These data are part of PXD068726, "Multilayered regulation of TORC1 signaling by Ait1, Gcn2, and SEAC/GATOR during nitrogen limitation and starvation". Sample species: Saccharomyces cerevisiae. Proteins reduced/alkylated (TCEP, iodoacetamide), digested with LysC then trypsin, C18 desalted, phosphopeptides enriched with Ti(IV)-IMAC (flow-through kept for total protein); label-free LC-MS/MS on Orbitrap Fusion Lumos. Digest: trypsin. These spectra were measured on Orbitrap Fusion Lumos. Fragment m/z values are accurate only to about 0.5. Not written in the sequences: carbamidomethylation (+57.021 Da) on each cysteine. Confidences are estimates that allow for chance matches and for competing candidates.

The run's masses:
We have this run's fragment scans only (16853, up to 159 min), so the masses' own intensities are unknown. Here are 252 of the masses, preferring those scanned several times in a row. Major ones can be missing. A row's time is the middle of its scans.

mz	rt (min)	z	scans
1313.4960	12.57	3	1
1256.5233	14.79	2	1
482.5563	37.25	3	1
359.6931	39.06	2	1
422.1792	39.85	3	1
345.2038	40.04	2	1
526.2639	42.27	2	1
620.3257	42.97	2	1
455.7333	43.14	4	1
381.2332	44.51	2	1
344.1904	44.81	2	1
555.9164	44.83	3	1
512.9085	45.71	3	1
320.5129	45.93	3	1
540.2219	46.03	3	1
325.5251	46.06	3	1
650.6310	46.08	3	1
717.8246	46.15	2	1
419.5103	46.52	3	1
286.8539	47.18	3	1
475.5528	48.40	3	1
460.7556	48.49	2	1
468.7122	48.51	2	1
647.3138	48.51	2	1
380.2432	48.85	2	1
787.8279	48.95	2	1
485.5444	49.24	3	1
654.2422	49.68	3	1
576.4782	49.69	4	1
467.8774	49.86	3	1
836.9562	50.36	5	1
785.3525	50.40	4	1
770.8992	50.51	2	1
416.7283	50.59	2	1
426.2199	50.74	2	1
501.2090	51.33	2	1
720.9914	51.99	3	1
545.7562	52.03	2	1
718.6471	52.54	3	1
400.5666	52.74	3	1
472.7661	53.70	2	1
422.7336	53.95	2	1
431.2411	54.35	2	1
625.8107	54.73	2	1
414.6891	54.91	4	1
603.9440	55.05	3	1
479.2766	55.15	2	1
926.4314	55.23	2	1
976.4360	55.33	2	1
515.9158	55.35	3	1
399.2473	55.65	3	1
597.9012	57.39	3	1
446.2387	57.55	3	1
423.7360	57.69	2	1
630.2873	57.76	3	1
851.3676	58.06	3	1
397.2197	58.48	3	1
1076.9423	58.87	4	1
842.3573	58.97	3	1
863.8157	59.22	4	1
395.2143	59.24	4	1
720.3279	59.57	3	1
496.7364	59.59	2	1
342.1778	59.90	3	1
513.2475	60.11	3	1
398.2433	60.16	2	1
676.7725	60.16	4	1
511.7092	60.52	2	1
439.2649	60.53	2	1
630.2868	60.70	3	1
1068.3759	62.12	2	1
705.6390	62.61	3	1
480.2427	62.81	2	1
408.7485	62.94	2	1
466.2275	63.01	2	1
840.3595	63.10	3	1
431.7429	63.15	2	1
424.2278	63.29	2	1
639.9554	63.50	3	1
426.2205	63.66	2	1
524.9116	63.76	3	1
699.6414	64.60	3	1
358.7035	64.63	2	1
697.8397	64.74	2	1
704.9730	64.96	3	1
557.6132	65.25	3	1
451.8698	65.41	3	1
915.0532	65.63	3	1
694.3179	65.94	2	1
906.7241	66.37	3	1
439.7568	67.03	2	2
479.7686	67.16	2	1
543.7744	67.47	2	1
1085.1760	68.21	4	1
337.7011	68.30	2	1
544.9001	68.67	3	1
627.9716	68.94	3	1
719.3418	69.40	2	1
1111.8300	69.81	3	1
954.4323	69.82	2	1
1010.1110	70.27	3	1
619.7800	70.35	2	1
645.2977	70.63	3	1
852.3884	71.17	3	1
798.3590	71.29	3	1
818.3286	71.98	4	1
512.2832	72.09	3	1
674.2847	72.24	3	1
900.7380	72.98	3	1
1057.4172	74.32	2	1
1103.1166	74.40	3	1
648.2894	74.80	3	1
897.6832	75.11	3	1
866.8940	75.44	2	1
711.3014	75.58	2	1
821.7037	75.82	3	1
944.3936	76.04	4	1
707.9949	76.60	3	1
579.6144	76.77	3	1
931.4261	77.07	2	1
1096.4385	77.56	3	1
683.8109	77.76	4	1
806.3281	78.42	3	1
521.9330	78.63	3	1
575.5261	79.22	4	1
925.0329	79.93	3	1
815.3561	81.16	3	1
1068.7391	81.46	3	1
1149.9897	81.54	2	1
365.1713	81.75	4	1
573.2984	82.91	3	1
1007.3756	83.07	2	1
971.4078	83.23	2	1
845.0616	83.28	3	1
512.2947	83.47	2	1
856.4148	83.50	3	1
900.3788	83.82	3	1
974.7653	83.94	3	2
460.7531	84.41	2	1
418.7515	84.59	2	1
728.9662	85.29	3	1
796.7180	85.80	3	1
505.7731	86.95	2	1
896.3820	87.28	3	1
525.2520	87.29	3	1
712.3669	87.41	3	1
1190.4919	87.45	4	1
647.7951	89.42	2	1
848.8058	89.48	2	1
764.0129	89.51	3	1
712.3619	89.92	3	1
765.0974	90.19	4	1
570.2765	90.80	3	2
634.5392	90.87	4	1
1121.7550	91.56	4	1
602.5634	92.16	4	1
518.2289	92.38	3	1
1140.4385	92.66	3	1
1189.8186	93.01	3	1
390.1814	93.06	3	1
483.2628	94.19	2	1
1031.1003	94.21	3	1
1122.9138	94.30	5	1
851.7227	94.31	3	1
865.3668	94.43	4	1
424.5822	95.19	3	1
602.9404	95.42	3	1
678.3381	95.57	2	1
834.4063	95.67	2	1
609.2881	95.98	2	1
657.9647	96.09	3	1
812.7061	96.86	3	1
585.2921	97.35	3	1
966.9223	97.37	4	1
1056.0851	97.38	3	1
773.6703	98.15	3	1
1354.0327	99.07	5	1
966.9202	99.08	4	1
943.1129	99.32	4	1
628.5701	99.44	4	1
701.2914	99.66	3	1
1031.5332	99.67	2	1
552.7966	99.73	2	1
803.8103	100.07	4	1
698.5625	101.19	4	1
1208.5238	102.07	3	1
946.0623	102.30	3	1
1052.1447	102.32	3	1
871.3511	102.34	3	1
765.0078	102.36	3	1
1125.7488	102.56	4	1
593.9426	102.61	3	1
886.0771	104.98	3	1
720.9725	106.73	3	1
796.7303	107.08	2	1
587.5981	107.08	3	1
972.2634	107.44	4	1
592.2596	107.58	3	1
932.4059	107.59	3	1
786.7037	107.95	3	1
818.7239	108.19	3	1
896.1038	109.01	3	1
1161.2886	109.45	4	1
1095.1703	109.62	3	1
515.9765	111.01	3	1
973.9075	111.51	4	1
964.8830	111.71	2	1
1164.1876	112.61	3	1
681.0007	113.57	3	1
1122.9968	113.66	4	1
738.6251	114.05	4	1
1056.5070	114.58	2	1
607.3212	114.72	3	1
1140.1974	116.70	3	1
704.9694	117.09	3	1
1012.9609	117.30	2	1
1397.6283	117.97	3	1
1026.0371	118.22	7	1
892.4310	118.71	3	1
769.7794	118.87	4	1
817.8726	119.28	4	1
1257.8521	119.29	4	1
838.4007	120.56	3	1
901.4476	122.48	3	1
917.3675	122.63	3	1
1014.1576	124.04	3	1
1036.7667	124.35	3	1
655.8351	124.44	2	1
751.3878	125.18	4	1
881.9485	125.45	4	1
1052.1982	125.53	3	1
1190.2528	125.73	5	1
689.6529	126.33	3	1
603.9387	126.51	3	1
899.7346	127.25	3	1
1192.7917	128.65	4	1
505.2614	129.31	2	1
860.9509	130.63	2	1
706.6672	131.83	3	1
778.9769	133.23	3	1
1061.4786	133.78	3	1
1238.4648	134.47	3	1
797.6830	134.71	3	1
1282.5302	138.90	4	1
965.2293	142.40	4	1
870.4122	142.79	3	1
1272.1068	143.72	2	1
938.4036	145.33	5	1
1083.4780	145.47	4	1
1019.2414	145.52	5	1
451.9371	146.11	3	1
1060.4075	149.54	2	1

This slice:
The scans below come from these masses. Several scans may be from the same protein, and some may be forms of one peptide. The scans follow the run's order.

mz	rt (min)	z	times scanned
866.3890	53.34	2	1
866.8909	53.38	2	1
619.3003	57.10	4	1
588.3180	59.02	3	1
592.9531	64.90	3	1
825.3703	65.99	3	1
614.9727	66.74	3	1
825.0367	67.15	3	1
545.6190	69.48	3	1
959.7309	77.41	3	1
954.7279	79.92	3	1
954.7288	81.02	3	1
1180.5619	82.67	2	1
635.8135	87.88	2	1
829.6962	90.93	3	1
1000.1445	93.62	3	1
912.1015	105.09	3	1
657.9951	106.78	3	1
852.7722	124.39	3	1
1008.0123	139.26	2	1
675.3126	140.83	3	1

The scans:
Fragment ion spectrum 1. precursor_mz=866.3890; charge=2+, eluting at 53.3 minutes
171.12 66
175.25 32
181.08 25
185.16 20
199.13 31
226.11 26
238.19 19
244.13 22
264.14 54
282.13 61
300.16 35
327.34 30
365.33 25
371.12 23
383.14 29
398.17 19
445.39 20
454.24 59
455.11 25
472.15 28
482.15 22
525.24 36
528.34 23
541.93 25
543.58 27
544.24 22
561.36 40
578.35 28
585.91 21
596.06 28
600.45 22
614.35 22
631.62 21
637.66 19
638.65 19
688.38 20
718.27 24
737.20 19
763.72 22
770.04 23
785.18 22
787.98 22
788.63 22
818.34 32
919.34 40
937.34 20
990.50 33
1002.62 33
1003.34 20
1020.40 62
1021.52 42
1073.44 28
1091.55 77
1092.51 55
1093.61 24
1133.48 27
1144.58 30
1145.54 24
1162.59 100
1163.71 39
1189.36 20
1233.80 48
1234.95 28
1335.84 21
Fragment ions:
171.12	a2+
175.25	y1+
181.08	b2-H2O+
199.13	b2+
244.13	y2-H2O+
282.13	b3-H2O+
300.16	b3+
383.14	b4-H2O+
454.24	b5-H2O+
455.11	b5-H2O+ M+1
472.15	b5+
525.24	b6-H2O+
544.24	y5-NH3+
561.36	y5+
614.35	b7+
818.34	y8-H3PO4+
919.34	y9-H3PO4+
1020.40	y10-H3PO4+
1021.52	y10-H3PO4+ M+1
1073.44	b12-H3PO4+
1091.55	y11-H3PO4+
1092.51	y11-H3PO4+ M+1
1162.59	y12-H3PO4+
1163.71	y12-H3PO4+ M+1
1189.36	y11+
1233.80	y13-H3PO4+
1234.95	y13-H3PO4+ M+1
Candidates, best first:
* TPTTAAATTTS[+79.9663]SNANSR, 0.35
* TPTTAAATTTSS[+79.9663]NANSR, 0.30
* TPTTAAATTT[+79.9663]SSNANSR, 0.25
From: General negative regulator of transcription subunit 3 (NOT3, P06102)

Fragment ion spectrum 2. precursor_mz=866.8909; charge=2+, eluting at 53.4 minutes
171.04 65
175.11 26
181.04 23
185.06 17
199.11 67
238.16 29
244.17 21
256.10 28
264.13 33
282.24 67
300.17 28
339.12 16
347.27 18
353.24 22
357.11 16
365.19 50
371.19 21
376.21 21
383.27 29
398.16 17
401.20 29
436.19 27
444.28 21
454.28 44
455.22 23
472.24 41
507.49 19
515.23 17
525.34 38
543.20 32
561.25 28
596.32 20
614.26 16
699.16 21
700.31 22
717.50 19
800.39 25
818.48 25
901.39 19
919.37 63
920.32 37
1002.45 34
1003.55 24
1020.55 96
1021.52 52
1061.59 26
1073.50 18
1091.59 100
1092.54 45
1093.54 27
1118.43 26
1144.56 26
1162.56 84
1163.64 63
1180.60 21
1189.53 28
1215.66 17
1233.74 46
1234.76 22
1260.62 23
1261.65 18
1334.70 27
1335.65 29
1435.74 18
Fragment ions:
171.04	a2+
175.11	y1+
181.04	b2-H2O+
199.11	b2+
244.17	y2-H2O+
282.24	b3-H2O+
300.17	b3+
376.21	y3+
383.27	b4-H2O+
401.20	b4+
444.28	a5+
454.28	b5-H2O+
472.24	b5+
515.23	a6+
525.34	b6-H2O+
543.20	b6+
561.25	y5+
596.32	b7-H2O+
614.26	b7+
818.48	y8-H3PO4+
919.37	y9-H3PO4+
920.32	y9-H3PO4+ M+1
1020.55	y10-H3PO4+
1021.52	y10-H3PO4+ M+1
1073.50	b12-H3PO4+
1091.59	y11-H3PO4+
1092.54	y11-H3PO4+ M+1
1118.43	y10+
1162.56	y12-H3PO4+
1163.64	y12-H3PO4+ M+1
1189.53	y11+
1260.62	y12+
1261.65	y12+ M+1
1334.70	y14-H3PO4+
1335.65	y14-H3PO4+ M+1
1435.74	y15-H3PO4+
Candidates, best first:
* TPTTAAATTTSS[+79.9663]NANSR isolated at M+1, 0.50
* TPTTAAATTTS[+79.9663]SNANSR isolated at M+1, 0.40
* TPTTAAATTT[+79.9663]SSNANSR isolated at M+1, 0.10
From: General negative regulator of transcription subunit 3 (NOT3, P06102)

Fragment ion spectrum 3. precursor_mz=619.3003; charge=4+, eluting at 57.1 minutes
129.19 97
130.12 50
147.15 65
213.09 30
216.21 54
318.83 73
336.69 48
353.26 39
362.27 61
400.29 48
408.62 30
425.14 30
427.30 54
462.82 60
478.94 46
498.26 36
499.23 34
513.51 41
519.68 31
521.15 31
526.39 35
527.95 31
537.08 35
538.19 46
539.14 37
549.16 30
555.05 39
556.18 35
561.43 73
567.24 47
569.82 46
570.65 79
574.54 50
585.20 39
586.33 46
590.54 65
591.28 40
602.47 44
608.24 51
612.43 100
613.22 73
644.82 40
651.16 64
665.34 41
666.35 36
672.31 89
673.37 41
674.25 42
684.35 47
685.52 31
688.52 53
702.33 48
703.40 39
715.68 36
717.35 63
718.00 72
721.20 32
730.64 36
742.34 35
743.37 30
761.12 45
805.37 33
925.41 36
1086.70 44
Fragment ions:
147.15	y1+
213.09	b2-H2O+
408.62	y11+++
569.82	b10++
612.43	y11++
672.31	y6+
673.37	y6+ M+1
717.35	y13++
761.12	y14++
1086.70	y10+
Candidates, best first:
* ETERS[+79.9663]PSSSPIHNATKPEEAVK, 0.50
* ETERSPSSS[+79.9663]PIHNATKPEEAVK, 0.20
* ETERSPS[+79.9663]SSPIHNATKPEEAVK, 0.10
* ETERSPSS[+79.9663]SPIHNATKPEEAVK, 0.10
From: General negative regulator of transcription subunit 3 (NOT3, P06102)

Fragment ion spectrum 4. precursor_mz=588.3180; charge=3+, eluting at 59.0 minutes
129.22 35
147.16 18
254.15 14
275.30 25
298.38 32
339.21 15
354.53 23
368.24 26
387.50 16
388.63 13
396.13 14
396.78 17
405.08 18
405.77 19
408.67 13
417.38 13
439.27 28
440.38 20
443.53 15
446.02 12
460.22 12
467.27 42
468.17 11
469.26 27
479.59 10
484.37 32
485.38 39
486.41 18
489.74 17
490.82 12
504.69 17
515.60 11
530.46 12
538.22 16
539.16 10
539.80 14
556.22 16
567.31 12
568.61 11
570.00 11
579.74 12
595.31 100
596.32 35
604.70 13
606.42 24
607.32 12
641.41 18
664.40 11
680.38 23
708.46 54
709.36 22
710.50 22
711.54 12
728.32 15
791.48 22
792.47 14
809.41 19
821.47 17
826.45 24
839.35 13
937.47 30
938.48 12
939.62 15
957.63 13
Fragment ions:
129.22	a1+ or y1-H2O+
147.16	y1+
254.15	b2+
275.30	y2+
298.38	b5++
368.24	b3+
439.27	a4+
467.27	b4+
468.17	b4+ M+1
485.38	y4+
595.31	b5+
596.32	b5+ M+1
641.41	y6-H3PO4+
708.46	b6+
709.36	b6+ M+1
791.48	b7-H2O+
792.47	b7-H2O+ M+1
826.45	y7+
937.47	b8+
938.48	b8+ M+1
Candidates, best first:
* RPNVQLTQSSS[+79.9663]PIKK, 0.90
* RPNVQLTQSS[+79.9663]SPIKK, 0.05
From: Chromosomal passenger complex protein BIR1 (BIR1, P47134)

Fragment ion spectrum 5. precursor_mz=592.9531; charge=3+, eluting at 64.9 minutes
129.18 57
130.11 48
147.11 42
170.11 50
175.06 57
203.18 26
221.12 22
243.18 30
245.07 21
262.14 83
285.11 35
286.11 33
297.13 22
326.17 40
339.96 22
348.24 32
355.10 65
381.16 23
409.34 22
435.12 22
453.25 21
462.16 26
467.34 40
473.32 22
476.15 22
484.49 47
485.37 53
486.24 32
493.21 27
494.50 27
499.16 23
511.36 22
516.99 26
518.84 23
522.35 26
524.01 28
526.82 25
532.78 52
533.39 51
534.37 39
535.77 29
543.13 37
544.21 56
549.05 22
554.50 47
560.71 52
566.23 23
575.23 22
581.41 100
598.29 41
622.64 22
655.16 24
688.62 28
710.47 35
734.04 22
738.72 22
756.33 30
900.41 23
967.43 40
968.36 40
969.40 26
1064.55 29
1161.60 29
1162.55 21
Fragment ions:
129.18	y1-H2O+
147.11	y1+
175.06	a2+
203.18	b2+
243.18	y2-H2O+ or y4++
348.24	y3+
462.16	y8++
476.15	b8++
485.37	y4+
560.71	precursor-H3PO4+++
598.29	y5+
756.33	b7-H3PO4+
Candidates, best first:
* DSTVRQS[+79.9663]PDILHSNK, 0.85
* DST[+79.9663]VRQSPDILHSNK, 0.10
From: Chromosomal passenger complex protein BIR1 (BIR1, P47134)

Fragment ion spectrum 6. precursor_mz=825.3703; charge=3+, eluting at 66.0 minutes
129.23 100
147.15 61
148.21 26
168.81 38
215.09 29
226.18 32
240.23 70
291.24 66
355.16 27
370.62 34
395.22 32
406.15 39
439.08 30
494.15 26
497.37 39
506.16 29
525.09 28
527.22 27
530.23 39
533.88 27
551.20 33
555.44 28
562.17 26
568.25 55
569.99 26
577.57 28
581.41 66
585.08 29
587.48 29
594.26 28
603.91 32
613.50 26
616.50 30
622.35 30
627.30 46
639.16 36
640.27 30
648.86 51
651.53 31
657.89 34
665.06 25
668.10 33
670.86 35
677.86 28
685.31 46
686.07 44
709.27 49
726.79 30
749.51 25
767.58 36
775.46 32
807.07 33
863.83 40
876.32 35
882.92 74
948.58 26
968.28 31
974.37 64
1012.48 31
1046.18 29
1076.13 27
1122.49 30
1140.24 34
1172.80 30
Fragment ions:
147.15	y1+
215.09	a2+ or b4++
291.24	y3+
355.16	y7++ or b7-H2O++
406.15	y4+
622.35	y6+
627.30	b12++
685.31	b13++
709.27	y7+
882.92	b16++
1012.48	b10+
1172.80	y22++
Candidates, best first:
* KNADANLGVEKIDS[+79.9663]NDSSEDGSK isolated at M+1, 0.85
* KNADANLGVEKIDSNDS[+79.9663]SEDGSK isolated at M+1, 0.10
From: Histone-lysine N-methyltransferase SET5 (SET5, P38890)

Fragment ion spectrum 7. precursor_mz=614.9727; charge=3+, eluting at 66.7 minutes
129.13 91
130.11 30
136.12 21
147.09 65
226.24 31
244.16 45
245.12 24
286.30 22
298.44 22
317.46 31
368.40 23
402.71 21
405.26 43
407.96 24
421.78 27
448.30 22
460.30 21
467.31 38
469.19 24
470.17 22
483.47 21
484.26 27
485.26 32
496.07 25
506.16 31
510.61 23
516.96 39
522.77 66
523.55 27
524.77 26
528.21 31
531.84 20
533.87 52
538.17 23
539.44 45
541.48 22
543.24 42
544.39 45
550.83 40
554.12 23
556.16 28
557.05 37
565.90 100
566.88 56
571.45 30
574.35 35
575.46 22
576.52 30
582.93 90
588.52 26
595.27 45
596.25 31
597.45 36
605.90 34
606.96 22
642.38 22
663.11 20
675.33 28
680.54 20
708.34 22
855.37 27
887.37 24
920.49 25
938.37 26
Relative to scan 4, this peptide measures about 79.96 Da heavier. The peaks in common include scan 4's b5+, b5++, b6+, y1+ and y4+.
Fragment ions:
129.13	a1+ or y1-H2O+
147.09	y1+
226.24	a2+
298.44	b5++
405.26	b7++
467.31	b4+ or y4-H2O+
469.19	b8++
485.26	y4+
595.27	b5+
708.34	b6+
Candidates, best first:
* RPNVQLTQSS[+79.9663]S[+79.9663]PIKK, 0.60
* RPNVQLTQS[+79.9663]SS[+79.9663]PIKK, 0.30
From: Chromosomal passenger complex protein BIR1 (BIR1, P47134)

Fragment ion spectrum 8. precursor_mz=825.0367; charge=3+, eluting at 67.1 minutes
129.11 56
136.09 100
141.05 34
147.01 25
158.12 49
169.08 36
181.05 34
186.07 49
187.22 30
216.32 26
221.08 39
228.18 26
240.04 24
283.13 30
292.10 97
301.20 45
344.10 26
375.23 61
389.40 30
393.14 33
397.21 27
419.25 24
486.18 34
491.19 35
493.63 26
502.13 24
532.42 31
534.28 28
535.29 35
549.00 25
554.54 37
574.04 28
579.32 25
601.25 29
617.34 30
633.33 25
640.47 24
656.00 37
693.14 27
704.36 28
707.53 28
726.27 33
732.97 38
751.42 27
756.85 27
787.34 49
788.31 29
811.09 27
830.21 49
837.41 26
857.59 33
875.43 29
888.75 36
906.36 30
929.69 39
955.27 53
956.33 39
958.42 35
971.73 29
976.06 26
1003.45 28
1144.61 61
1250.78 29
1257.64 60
Fragment ions:
129.11	y1-H2O+
147.01	y1+
158.12	a2+
186.07	b2+
283.13	b3-H2O+
301.20	b3+
344.10	a4+ or y3-H2O+
419.25	y4+
486.18	b5+
534.28	y5+
617.34	y11++
704.36	b13++
787.34	y22+++
811.09	y15-H3PO4++
837.41	y8+
906.36	b17++
1144.61	y21++
Candidates, best first:
* NADANLGVEKIDS[+79.9663]NDSSEDGSKK, 0.80
* NADANLGVEKIDSNDSS[+79.9663]EDGSKK, 0.10
* NADANLGVEKIDSNDS[+79.9663]SEDGSKK, 0.05
From: Histone-lysine N-methyltransferase SET5 (SET5, P38890)

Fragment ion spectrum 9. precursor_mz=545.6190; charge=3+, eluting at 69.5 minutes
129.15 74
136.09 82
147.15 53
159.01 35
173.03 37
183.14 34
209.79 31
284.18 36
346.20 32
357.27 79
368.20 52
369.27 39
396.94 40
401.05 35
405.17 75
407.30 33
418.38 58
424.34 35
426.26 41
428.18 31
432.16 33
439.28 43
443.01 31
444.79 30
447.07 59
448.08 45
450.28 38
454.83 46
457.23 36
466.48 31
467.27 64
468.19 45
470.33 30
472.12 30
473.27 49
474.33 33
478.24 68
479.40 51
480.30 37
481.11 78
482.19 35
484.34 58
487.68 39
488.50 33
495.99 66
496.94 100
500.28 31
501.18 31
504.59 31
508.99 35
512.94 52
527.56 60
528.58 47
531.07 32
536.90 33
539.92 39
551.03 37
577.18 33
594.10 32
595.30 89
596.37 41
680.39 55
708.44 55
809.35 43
Fragment ions:
129.15	a1+ or y1-H2O+
147.15	y1+
357.27	y3+
368.20	b3+
426.26	y4-H3PO4+
467.27	b4+
539.92	precursor-H2O+++
595.30	b5+
596.37	b5+ M+1
708.44	b6+
Candidates, best first:
* RPNVQLTQSSS[+79.9663]PIK, 0.45
* RPNVQLTQS[+79.9663]SSPIK, 0.40
* RPNVQLTQSS[+79.9663]SPIK, 0.10
From: Chromosomal passenger complex protein BIR1 (BIR1, P47134)

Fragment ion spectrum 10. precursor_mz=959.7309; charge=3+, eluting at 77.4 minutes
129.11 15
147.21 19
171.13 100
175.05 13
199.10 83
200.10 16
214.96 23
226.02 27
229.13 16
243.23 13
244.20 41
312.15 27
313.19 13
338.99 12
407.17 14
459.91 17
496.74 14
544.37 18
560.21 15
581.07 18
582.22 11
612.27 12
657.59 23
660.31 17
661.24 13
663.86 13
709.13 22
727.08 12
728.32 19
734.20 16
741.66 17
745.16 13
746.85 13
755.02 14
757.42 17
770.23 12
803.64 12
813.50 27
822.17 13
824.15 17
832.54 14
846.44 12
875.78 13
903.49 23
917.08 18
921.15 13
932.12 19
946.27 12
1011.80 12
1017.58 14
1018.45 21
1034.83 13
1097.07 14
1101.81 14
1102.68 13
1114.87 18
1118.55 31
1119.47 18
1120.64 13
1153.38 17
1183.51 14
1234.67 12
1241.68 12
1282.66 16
Fragment ions:
129.11	y1-H2O+
147.21	y1+
171.13	a2+
199.10	b2+
244.20	y2+
407.17	y3+
544.37	y4+
728.32	y6-NH3+
755.02	y13++
846.44	y7+
903.49	y8+
1017.58	y9+
1118.55	y10+
1119.47	y10+ M+1
1234.67	y22-H3PO4++
Candidates, best first:
* VVIESNNSDDES[+79.9663]M[+15.9949]QDTNGTSNHYPK, 0.35
* VVIESNNS[+79.9663]DDESM[+15.9949]QDTNGTSNHYPK, 0.30
* VVIES[+79.9663]NNSDDESM[+15.9949]QDTNGTSNHYPK, 0.30
From: Tyrosine-protein phosphatase CDC14 (CDC14, Q00684)

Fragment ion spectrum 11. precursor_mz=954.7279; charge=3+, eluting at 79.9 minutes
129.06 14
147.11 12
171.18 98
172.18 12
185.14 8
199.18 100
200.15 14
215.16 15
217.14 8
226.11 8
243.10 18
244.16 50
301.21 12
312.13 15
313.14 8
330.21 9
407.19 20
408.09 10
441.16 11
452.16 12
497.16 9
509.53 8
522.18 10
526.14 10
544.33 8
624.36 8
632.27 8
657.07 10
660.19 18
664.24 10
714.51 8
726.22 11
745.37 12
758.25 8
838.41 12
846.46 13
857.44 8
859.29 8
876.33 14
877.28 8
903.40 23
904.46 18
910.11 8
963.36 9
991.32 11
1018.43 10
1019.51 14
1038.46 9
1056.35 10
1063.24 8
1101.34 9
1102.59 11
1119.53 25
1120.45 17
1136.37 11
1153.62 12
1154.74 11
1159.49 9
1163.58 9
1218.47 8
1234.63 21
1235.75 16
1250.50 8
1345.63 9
Fragment ions:
129.06	y1-H2O+
147.11	y1+
171.18	a2+
199.18	b2+
226.11	y2-H2O+
244.16	y2+
312.13	b3+
407.19	y3+
441.16	b4+
544.33	y4+
624.36	b6-H2O+
745.37	y6+
846.46	y7+
903.40	y8+
1018.43	y9+
1038.46	b9+
1119.53	y10+
1120.45	y10+ M+1
1136.37	b10-NH3+
1234.63	y11+
1235.75	y11+ M+1
Candidates, best first:
* VVIESNNS[+79.9663]DDESMQDTN[+0.9840]GTSNHYPK, 0.90
From: Tyrosine-protein phosphatase CDC14 (CDC14, Q00684)

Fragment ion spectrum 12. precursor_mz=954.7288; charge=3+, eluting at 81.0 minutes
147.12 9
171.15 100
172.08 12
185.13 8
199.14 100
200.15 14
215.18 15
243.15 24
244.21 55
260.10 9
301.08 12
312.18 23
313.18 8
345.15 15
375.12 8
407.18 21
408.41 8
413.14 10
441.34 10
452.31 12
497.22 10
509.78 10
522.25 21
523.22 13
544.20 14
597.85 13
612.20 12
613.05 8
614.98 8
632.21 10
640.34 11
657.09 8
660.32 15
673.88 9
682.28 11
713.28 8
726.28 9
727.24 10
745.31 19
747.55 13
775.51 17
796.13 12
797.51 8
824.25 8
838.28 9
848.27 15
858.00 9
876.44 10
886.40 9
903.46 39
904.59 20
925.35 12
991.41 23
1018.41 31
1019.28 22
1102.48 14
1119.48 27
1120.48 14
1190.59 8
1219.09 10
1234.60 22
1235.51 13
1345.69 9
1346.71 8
Same precursor as scan 11. A modification may sit on another residue here, which would move the fragments between the two sites. The peaks in common include scan 11's b4+, y1+, y2+, y3+, y4+, y6+, y8+ and y9+.
Fragment ions:
147.12	y1+
171.15	a2+
199.14	b2+
244.21	y2+
312.18	b3+
407.18	y3+
441.34	b4+
452.31	y8++
509.78	y9++
544.20	y4+
745.31	y6+
886.40	y8-NH3+ or y15-H2O++
903.46	y8+
904.59	y8+ M+1
1018.41	y9+
1019.28	y9+ M+1
Candidates, best first:
* VVIESNNSDDESMQDT[+79.9663]N[+0.9840]GTSNHYPK, 0.85
From: Tyrosine-protein phosphatase CDC14 (CDC14, Q00684)

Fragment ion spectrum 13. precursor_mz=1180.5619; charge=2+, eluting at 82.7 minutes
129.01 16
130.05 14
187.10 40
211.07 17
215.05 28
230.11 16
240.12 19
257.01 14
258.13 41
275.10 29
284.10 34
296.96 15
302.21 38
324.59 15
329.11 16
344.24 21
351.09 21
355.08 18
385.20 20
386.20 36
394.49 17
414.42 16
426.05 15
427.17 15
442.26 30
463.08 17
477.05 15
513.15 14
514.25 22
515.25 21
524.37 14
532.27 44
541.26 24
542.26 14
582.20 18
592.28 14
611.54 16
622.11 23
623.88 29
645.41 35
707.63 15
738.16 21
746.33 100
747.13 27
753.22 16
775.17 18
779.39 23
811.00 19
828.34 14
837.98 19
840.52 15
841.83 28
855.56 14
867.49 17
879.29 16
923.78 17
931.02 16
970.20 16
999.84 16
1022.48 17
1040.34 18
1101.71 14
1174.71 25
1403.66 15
Fragment ions:
129.01	y1-H2O+
187.10	a2+
215.05	b2+
258.13	y2-NH3+
275.10	y2+
284.10	b3-H2O+
302.21	b3+
385.20	y3-H2O+
386.20	y3-NH3+
514.25	y4-H2O+
532.27	y4+
645.41	y5+
746.33	y6+
747.13	y6+ M+1
840.52	b8-H2O+
1174.71	y10+
1403.66	y12+
Candidates, best first:
* DVSVDNNNVNDQSNVTLEQQK, 0.90
From: General negative regulator of transcription subunit 3 (NOT3, P06102)

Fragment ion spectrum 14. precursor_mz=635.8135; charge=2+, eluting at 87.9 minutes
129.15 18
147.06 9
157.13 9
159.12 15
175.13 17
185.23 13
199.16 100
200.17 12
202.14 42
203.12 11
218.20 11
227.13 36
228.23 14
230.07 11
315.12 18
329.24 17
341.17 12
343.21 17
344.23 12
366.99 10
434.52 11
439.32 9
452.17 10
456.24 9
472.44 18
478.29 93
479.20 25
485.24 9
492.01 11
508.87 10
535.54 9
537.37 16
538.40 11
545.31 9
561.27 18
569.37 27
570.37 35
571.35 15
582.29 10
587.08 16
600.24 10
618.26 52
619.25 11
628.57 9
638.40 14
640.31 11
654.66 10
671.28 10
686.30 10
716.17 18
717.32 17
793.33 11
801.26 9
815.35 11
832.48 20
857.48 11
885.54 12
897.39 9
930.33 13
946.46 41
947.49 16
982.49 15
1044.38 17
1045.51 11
Fragment ions:
129.15	y1-H2O+
147.06	y1+
199.16	a2+
218.20	y2+
227.13	b2+
341.17	b3+
439.32	b4-NH3+
456.24	b4+
478.29	y4+
479.20	y4+ M+1
561.27	y5-H3PO4+
570.37	y10-H2O++
618.26	y6-H3PO4+
619.25	y6-H3PO4+ M+1
716.17	y6+
793.33	b7+
815.35	y7+
832.48	y8-H3PO4+
930.33	y8+
946.46	y9-H3PO4+
947.49	y9-H3PO4+ M+1
1044.38	y9+
1045.51	y9+ M+1
Candidates, best first:
* ILNDVGT[+79.9663]PYAK, 0.99
From: Nuclear division defective protein 1 (NDD1, Q08887)

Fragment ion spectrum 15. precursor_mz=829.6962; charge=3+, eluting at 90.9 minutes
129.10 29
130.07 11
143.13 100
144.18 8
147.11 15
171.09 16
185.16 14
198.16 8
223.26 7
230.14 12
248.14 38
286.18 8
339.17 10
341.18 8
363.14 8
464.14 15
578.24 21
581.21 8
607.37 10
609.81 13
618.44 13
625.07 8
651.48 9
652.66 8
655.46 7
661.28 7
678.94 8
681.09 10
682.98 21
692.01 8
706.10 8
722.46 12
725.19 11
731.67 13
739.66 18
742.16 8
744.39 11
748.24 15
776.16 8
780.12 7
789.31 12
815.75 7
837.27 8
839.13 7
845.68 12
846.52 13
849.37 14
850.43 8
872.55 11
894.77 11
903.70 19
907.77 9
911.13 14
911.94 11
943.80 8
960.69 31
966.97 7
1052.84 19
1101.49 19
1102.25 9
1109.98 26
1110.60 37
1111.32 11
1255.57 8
Fragment ions:
129.10	y1-H2O+
143.13	a2+
147.11	y1+
171.09	b2+
230.14	y2-H2O+
248.14	y2+
286.18	b3+
363.14	y3+
464.14	y4+
578.24	y5+
678.94	y18+++
682.98	y12++
739.66	y13++
748.24	y7+
780.12	b7-NH3+
789.31	y14++
849.37	y8+
850.43	y8+ M+1
903.70	y16++
911.13	b8+
960.69	y17++
1101.49	y19++
1109.98	y20-H3PO4++
Candidates, best first:
* GIDS[+79.9663]DNDNVIREDDTGINTDTK, 0.99
From: Chromosomal passenger complex protein BIR1 (BIR1, P47134)

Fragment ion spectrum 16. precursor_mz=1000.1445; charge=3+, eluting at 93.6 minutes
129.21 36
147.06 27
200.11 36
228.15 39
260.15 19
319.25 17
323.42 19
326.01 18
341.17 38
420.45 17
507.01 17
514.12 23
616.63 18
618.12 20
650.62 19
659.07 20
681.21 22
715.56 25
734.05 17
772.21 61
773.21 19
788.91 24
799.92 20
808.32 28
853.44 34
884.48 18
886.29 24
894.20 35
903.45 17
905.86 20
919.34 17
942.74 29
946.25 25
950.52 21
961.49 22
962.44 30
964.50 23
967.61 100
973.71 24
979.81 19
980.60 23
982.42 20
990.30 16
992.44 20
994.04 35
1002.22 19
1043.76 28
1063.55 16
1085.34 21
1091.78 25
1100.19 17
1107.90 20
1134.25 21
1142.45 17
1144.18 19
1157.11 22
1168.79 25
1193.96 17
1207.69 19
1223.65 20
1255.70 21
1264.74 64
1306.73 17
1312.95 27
Fragment ions:
129.21	y1-H2O+
147.06	y1+
200.11	a2+
228.15	b2+
260.15	y2+
341.17	b3+
650.62	b12-H3PO4++
772.21	b14-H3PO4++
884.48	b8+
894.20	b16-H3PO4++
942.74	b16++
967.61	precursor-H3PO4+++
979.81	y17++
1091.78	b19++
1312.95	b23++
Candidates, best first:
* NLLS[+79.9663]SSDSRRNSQDEDSLPNNTNLIK isolated at M+1, 0.20
* NLLSSS[+79.9663]DSRRNSQDEDSLPNNTNLIK isolated at M+1, 0.15
* NLLSS[+79.9663]SDSRRNSQDEDSLPNNTNLIK isolated at M+1, 0.15
* NLLSSSDS[+79.9663]RRNSQDEDSLPNNTNLIK isolated at M+1, 0.10
From: Bypass of stop codon protein 6 (BSC6, Q08280), if the peptide is right

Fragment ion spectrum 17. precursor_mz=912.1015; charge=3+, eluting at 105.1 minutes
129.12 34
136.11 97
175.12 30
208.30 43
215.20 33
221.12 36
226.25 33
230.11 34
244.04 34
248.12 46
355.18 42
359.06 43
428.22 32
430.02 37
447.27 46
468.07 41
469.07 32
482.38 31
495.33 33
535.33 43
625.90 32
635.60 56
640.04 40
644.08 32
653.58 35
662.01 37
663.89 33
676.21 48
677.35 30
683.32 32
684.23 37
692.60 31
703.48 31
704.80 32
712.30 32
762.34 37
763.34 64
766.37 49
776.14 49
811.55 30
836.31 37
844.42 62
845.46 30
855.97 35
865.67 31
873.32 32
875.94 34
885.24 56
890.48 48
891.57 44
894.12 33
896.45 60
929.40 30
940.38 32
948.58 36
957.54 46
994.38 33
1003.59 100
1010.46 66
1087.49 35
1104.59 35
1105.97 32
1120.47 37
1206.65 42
Fragment ions:
129.12	y1-H2O+
136.11	imm(Y)
230.11	b2+
248.12	y2+
359.06	b3+
535.33	y5+
762.34	y7+
766.37	b14-H3PO4++
844.42	b7+
845.46	b7+ M+1
890.48	y8+
929.40	a8+
957.54	b8+
1003.59	y9+
1104.59	y10+
1120.47	b9+
Candidates, best first:
* DNENKQDIYGSS[+79.9663]PTTIQLNSSITK isolated at M+1, 0.55
* DNENKQDIYGS[+79.9663]SPTTIQLNSSITK isolated at M+1, 0.25
* DNENKQDIYGSSPT[+79.9663]TIQLNSSITK isolated at M+1, 0.10
* DNENKQDIY[+79.9663]GSSPTTIQLNSSITK isolated at M+1, 0.05
From: Nuclear division defective protein 1 (NDD1, Q08887)

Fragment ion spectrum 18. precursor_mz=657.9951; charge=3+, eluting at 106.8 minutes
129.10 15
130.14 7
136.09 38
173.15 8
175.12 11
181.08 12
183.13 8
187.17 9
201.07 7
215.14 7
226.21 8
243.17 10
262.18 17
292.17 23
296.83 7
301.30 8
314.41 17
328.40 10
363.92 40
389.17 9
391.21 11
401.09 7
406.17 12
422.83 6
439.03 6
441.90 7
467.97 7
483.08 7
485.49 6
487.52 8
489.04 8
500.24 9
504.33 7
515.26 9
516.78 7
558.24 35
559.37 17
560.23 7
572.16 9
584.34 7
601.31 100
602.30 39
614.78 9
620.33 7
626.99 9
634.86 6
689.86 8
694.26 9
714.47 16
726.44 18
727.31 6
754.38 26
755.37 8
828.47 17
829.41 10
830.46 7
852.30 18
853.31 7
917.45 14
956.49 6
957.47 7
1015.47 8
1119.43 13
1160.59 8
Fragment ions:
136.09	imm(Y)
175.12	y1+
243.17	a2+
262.18	y2+
301.30	y5++
328.40	b6-H3PO4++
391.21	y3+
504.33	y4+
558.24	b5-H3PO4+
559.37	b5-H3PO4+ M+1
572.16	b9++
584.34	y5-NH3+
601.31	y5+
602.30	y5+ M+1
714.47	y6+
754.38	b7-H3PO4+
755.37	b7-H3PO4+ M+1
828.47	y7+
829.41	y7+ M+1
852.30	b7+
853.31	b7+ M+1
917.45	b8-H3PO4+
956.49	y8+
1015.47	b8+
Candidates, best first:
* NRAFS[+79.9663]PVYQNIPLESR isolated at M+1, 0.99
From: Topoisomerase I damage affected protein 11 (TDA11, P38854)

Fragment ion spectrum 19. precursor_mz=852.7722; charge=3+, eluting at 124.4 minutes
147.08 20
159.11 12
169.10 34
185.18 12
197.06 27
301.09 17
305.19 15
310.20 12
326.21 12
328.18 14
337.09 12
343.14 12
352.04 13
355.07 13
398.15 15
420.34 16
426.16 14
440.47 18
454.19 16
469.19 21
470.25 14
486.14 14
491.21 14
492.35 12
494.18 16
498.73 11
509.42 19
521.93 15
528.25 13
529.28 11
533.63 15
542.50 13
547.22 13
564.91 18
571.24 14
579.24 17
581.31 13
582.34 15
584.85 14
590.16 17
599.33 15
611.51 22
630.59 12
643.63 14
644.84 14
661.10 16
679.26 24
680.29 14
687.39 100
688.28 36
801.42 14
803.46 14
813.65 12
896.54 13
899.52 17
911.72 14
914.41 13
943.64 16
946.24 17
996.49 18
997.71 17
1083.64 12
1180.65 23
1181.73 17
Fragment ions:
147.08	y1+
169.10	b2-NH3+
305.19	y3+
398.15	b5-NH3+
420.34	y4+
469.19	b6-NH3+
486.14	b6+
491.21	y5+
542.50	y11++
581.31	b7-H2O+
590.16	y6+
599.33	b7+
679.26	b15-H2O++ or b8-NH3+
687.39	y7+
899.52	y9+
996.49	y10+
1083.64	y11+
1180.65	y12+
1181.73	y12+ M+1
Candidates, best first:
* NATGAAIPVAGPSST[+79.9663]PSPVIPVADASK isolated at M+1, 0.45
* NATGAAIPVAGPSS[+79.9663]TPSPVIPVADASK isolated at M+1, 0.20
* NATGAAIPVAGPS[+79.9663]STPSPVIPVADASK isolated at M+1, 0.20
From: General negative regulator of transcription subunit 3 (NOT3, P06102)

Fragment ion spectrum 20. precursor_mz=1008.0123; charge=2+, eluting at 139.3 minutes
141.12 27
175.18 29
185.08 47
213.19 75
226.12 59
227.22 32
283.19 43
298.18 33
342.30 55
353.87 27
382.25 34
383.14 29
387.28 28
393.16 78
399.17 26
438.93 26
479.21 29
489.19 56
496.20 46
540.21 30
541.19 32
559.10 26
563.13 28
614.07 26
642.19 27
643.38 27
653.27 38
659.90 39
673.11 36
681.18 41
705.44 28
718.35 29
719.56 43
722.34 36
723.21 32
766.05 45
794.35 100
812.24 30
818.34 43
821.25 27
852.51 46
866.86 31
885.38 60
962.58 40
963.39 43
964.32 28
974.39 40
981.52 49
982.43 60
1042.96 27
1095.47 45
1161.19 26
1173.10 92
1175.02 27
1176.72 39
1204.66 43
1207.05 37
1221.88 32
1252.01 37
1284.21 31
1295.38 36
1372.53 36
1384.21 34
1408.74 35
Fragment ions:
175.18	y1+
185.08	a2+
213.19	b2+
342.30	b3+
393.16	y3+
540.21	y9++
705.44	b7-H2O+
718.35	y6+
885.38	y7+
981.52	y9-H3PO4+
982.43	y8+
1095.47	y10-H3PO4+
Candidates, best first:
* LVEVPQGVNPPS[+79.9663]PLDAFR, 0.99
From: General negative regulator of transcription subunit 3 (NOT3, P06102)

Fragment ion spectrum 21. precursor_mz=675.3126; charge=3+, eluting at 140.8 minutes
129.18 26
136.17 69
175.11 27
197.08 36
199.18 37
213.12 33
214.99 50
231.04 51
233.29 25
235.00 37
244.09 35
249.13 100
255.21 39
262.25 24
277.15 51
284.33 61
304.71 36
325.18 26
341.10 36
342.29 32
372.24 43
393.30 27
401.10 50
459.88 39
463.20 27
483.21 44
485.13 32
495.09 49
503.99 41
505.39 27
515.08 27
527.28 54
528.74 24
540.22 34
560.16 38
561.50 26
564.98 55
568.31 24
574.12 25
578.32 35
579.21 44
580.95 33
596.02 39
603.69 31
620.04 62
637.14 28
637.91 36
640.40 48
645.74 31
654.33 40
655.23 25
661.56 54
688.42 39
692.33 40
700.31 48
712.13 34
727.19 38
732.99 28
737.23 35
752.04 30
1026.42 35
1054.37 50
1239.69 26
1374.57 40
Fragment ions:
129.18	y1-H2O+
249.13	a2+
277.15	b2+
284.33	y2+
485.13	b8++
578.32	y4+
620.04	y10++
692.33	y5+
1054.37	y8+
Candidates, best first:
* EFLLDS[+79.9663]PSTNFNFFHK isolated at M+1, 0.95
From: Nuclear division defective protein 1 (NDD1, Q08887)

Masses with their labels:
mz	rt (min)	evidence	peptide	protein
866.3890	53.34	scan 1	TPTTAAATTTS[+79.9663]SNANSR (site uncertain)	NOT3
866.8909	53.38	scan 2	TPTTAAATTTSS[+79.9663]NANSR isolated at M+1 (site uncertain)	NOT3
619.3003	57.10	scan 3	ETERS[+79.9663]PSSSPIHNATKPEEAVK (site uncertain)	NOT3
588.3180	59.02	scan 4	RPNVQLTQSSS[+79.9663]PIKK (site uncertain)	BIR1
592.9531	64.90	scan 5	DSTVRQS[+79.9663]PDILHSNK (site uncertain)	BIR1
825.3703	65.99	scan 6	KNADANLGVEKIDS[+79.9663]NDSSEDGSK isolated at M+1 (site uncertain)	SET5
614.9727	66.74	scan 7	RPNVQLTQSS[+79.9663]S[+79.9663]PIKK (site uncertain)	BIR1
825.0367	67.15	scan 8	NADANLGVEKIDS[+79.9663]NDSSEDGSKK (site uncertain)	SET5
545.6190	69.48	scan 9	RPNVQLTQSSS[+79.9663]PIK (site uncertain)	BIR1
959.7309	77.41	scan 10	VVIESNNSDDES[+79.9663]M[+15.9949]QDTNGTSNHYPK (site uncertain)	CDC14
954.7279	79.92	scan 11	VVIESNNS[+79.9663]DDESMQDTN[+0.9840]GTSNHYPK	CDC14
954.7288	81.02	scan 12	VVIESNNSDDESMQDT[+79.9663]N[+0.9840]GTSNHYPK	CDC14
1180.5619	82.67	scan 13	DVSVDNNNVNDQSNVTLEQQK	NOT3
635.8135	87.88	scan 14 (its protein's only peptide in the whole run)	ILNDVGT[+79.9663]PYAK	NDD1 (rests on one peptide)
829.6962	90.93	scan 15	GIDS[+79.9663]DNDNVIREDDTGINTDTK	BIR1
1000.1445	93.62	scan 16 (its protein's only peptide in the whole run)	NLLS[+79.9663]SSDSRRNSQDEDSLPNNTNLIK isolated at M+1 (only a guess)	BSC6, if the peptide is right (rests on one peptide)
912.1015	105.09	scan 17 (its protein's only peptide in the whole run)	DNENKQDIYGSS[+79.9663]PTTIQLNSSITK isolated at M+1 (site uncertain)	NDD1 (rests on one peptide)
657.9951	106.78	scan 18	NRAFS[+79.9663]PVYQNIPLESR isolated at M+1	TDA11
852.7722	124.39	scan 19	NATGAAIPVAGPSST[+79.9663]PSPVIPVADASK isolated at M+1 (site uncertain)	NOT3
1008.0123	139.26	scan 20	LVEVPQGVNPPS[+79.9663]PLDAFR	NOT3
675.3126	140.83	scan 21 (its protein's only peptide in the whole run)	EFLLDS[+79.9663]PSTNFNFFHK isolated at M+1	NDD1 (rests on one peptide)

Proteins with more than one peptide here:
- Scans 1, 2, 3, 13, 19 and 20: 5 peptides of General negative regulator of transcription subunit 3 (NOT3, P06102). These scans cover residues 291-339, 431-447, 646-663 and 796-816 of its 836 residues.
- Scans 4, 5, 7, 9 and 15: 4 peptides of Chromosomal passenger complex protein BIR1 (BIR1, P47134). These scans cover residues 373-387, 474-495 and 581-595 of its 954 residues.
- Scans 6 and 8: 2 peptides of Histone-lysine N-methyltransferase SET5 (SET5, P38890). These scans cover residues 445-468 of its 526 residues.
- Scans 14, 17 and 21: 3 peptides of Nuclear division defective protein 1 (NDD1, Q08887). These scans cover residues 163-178, 271-281 and 346-369 of its 554 residues.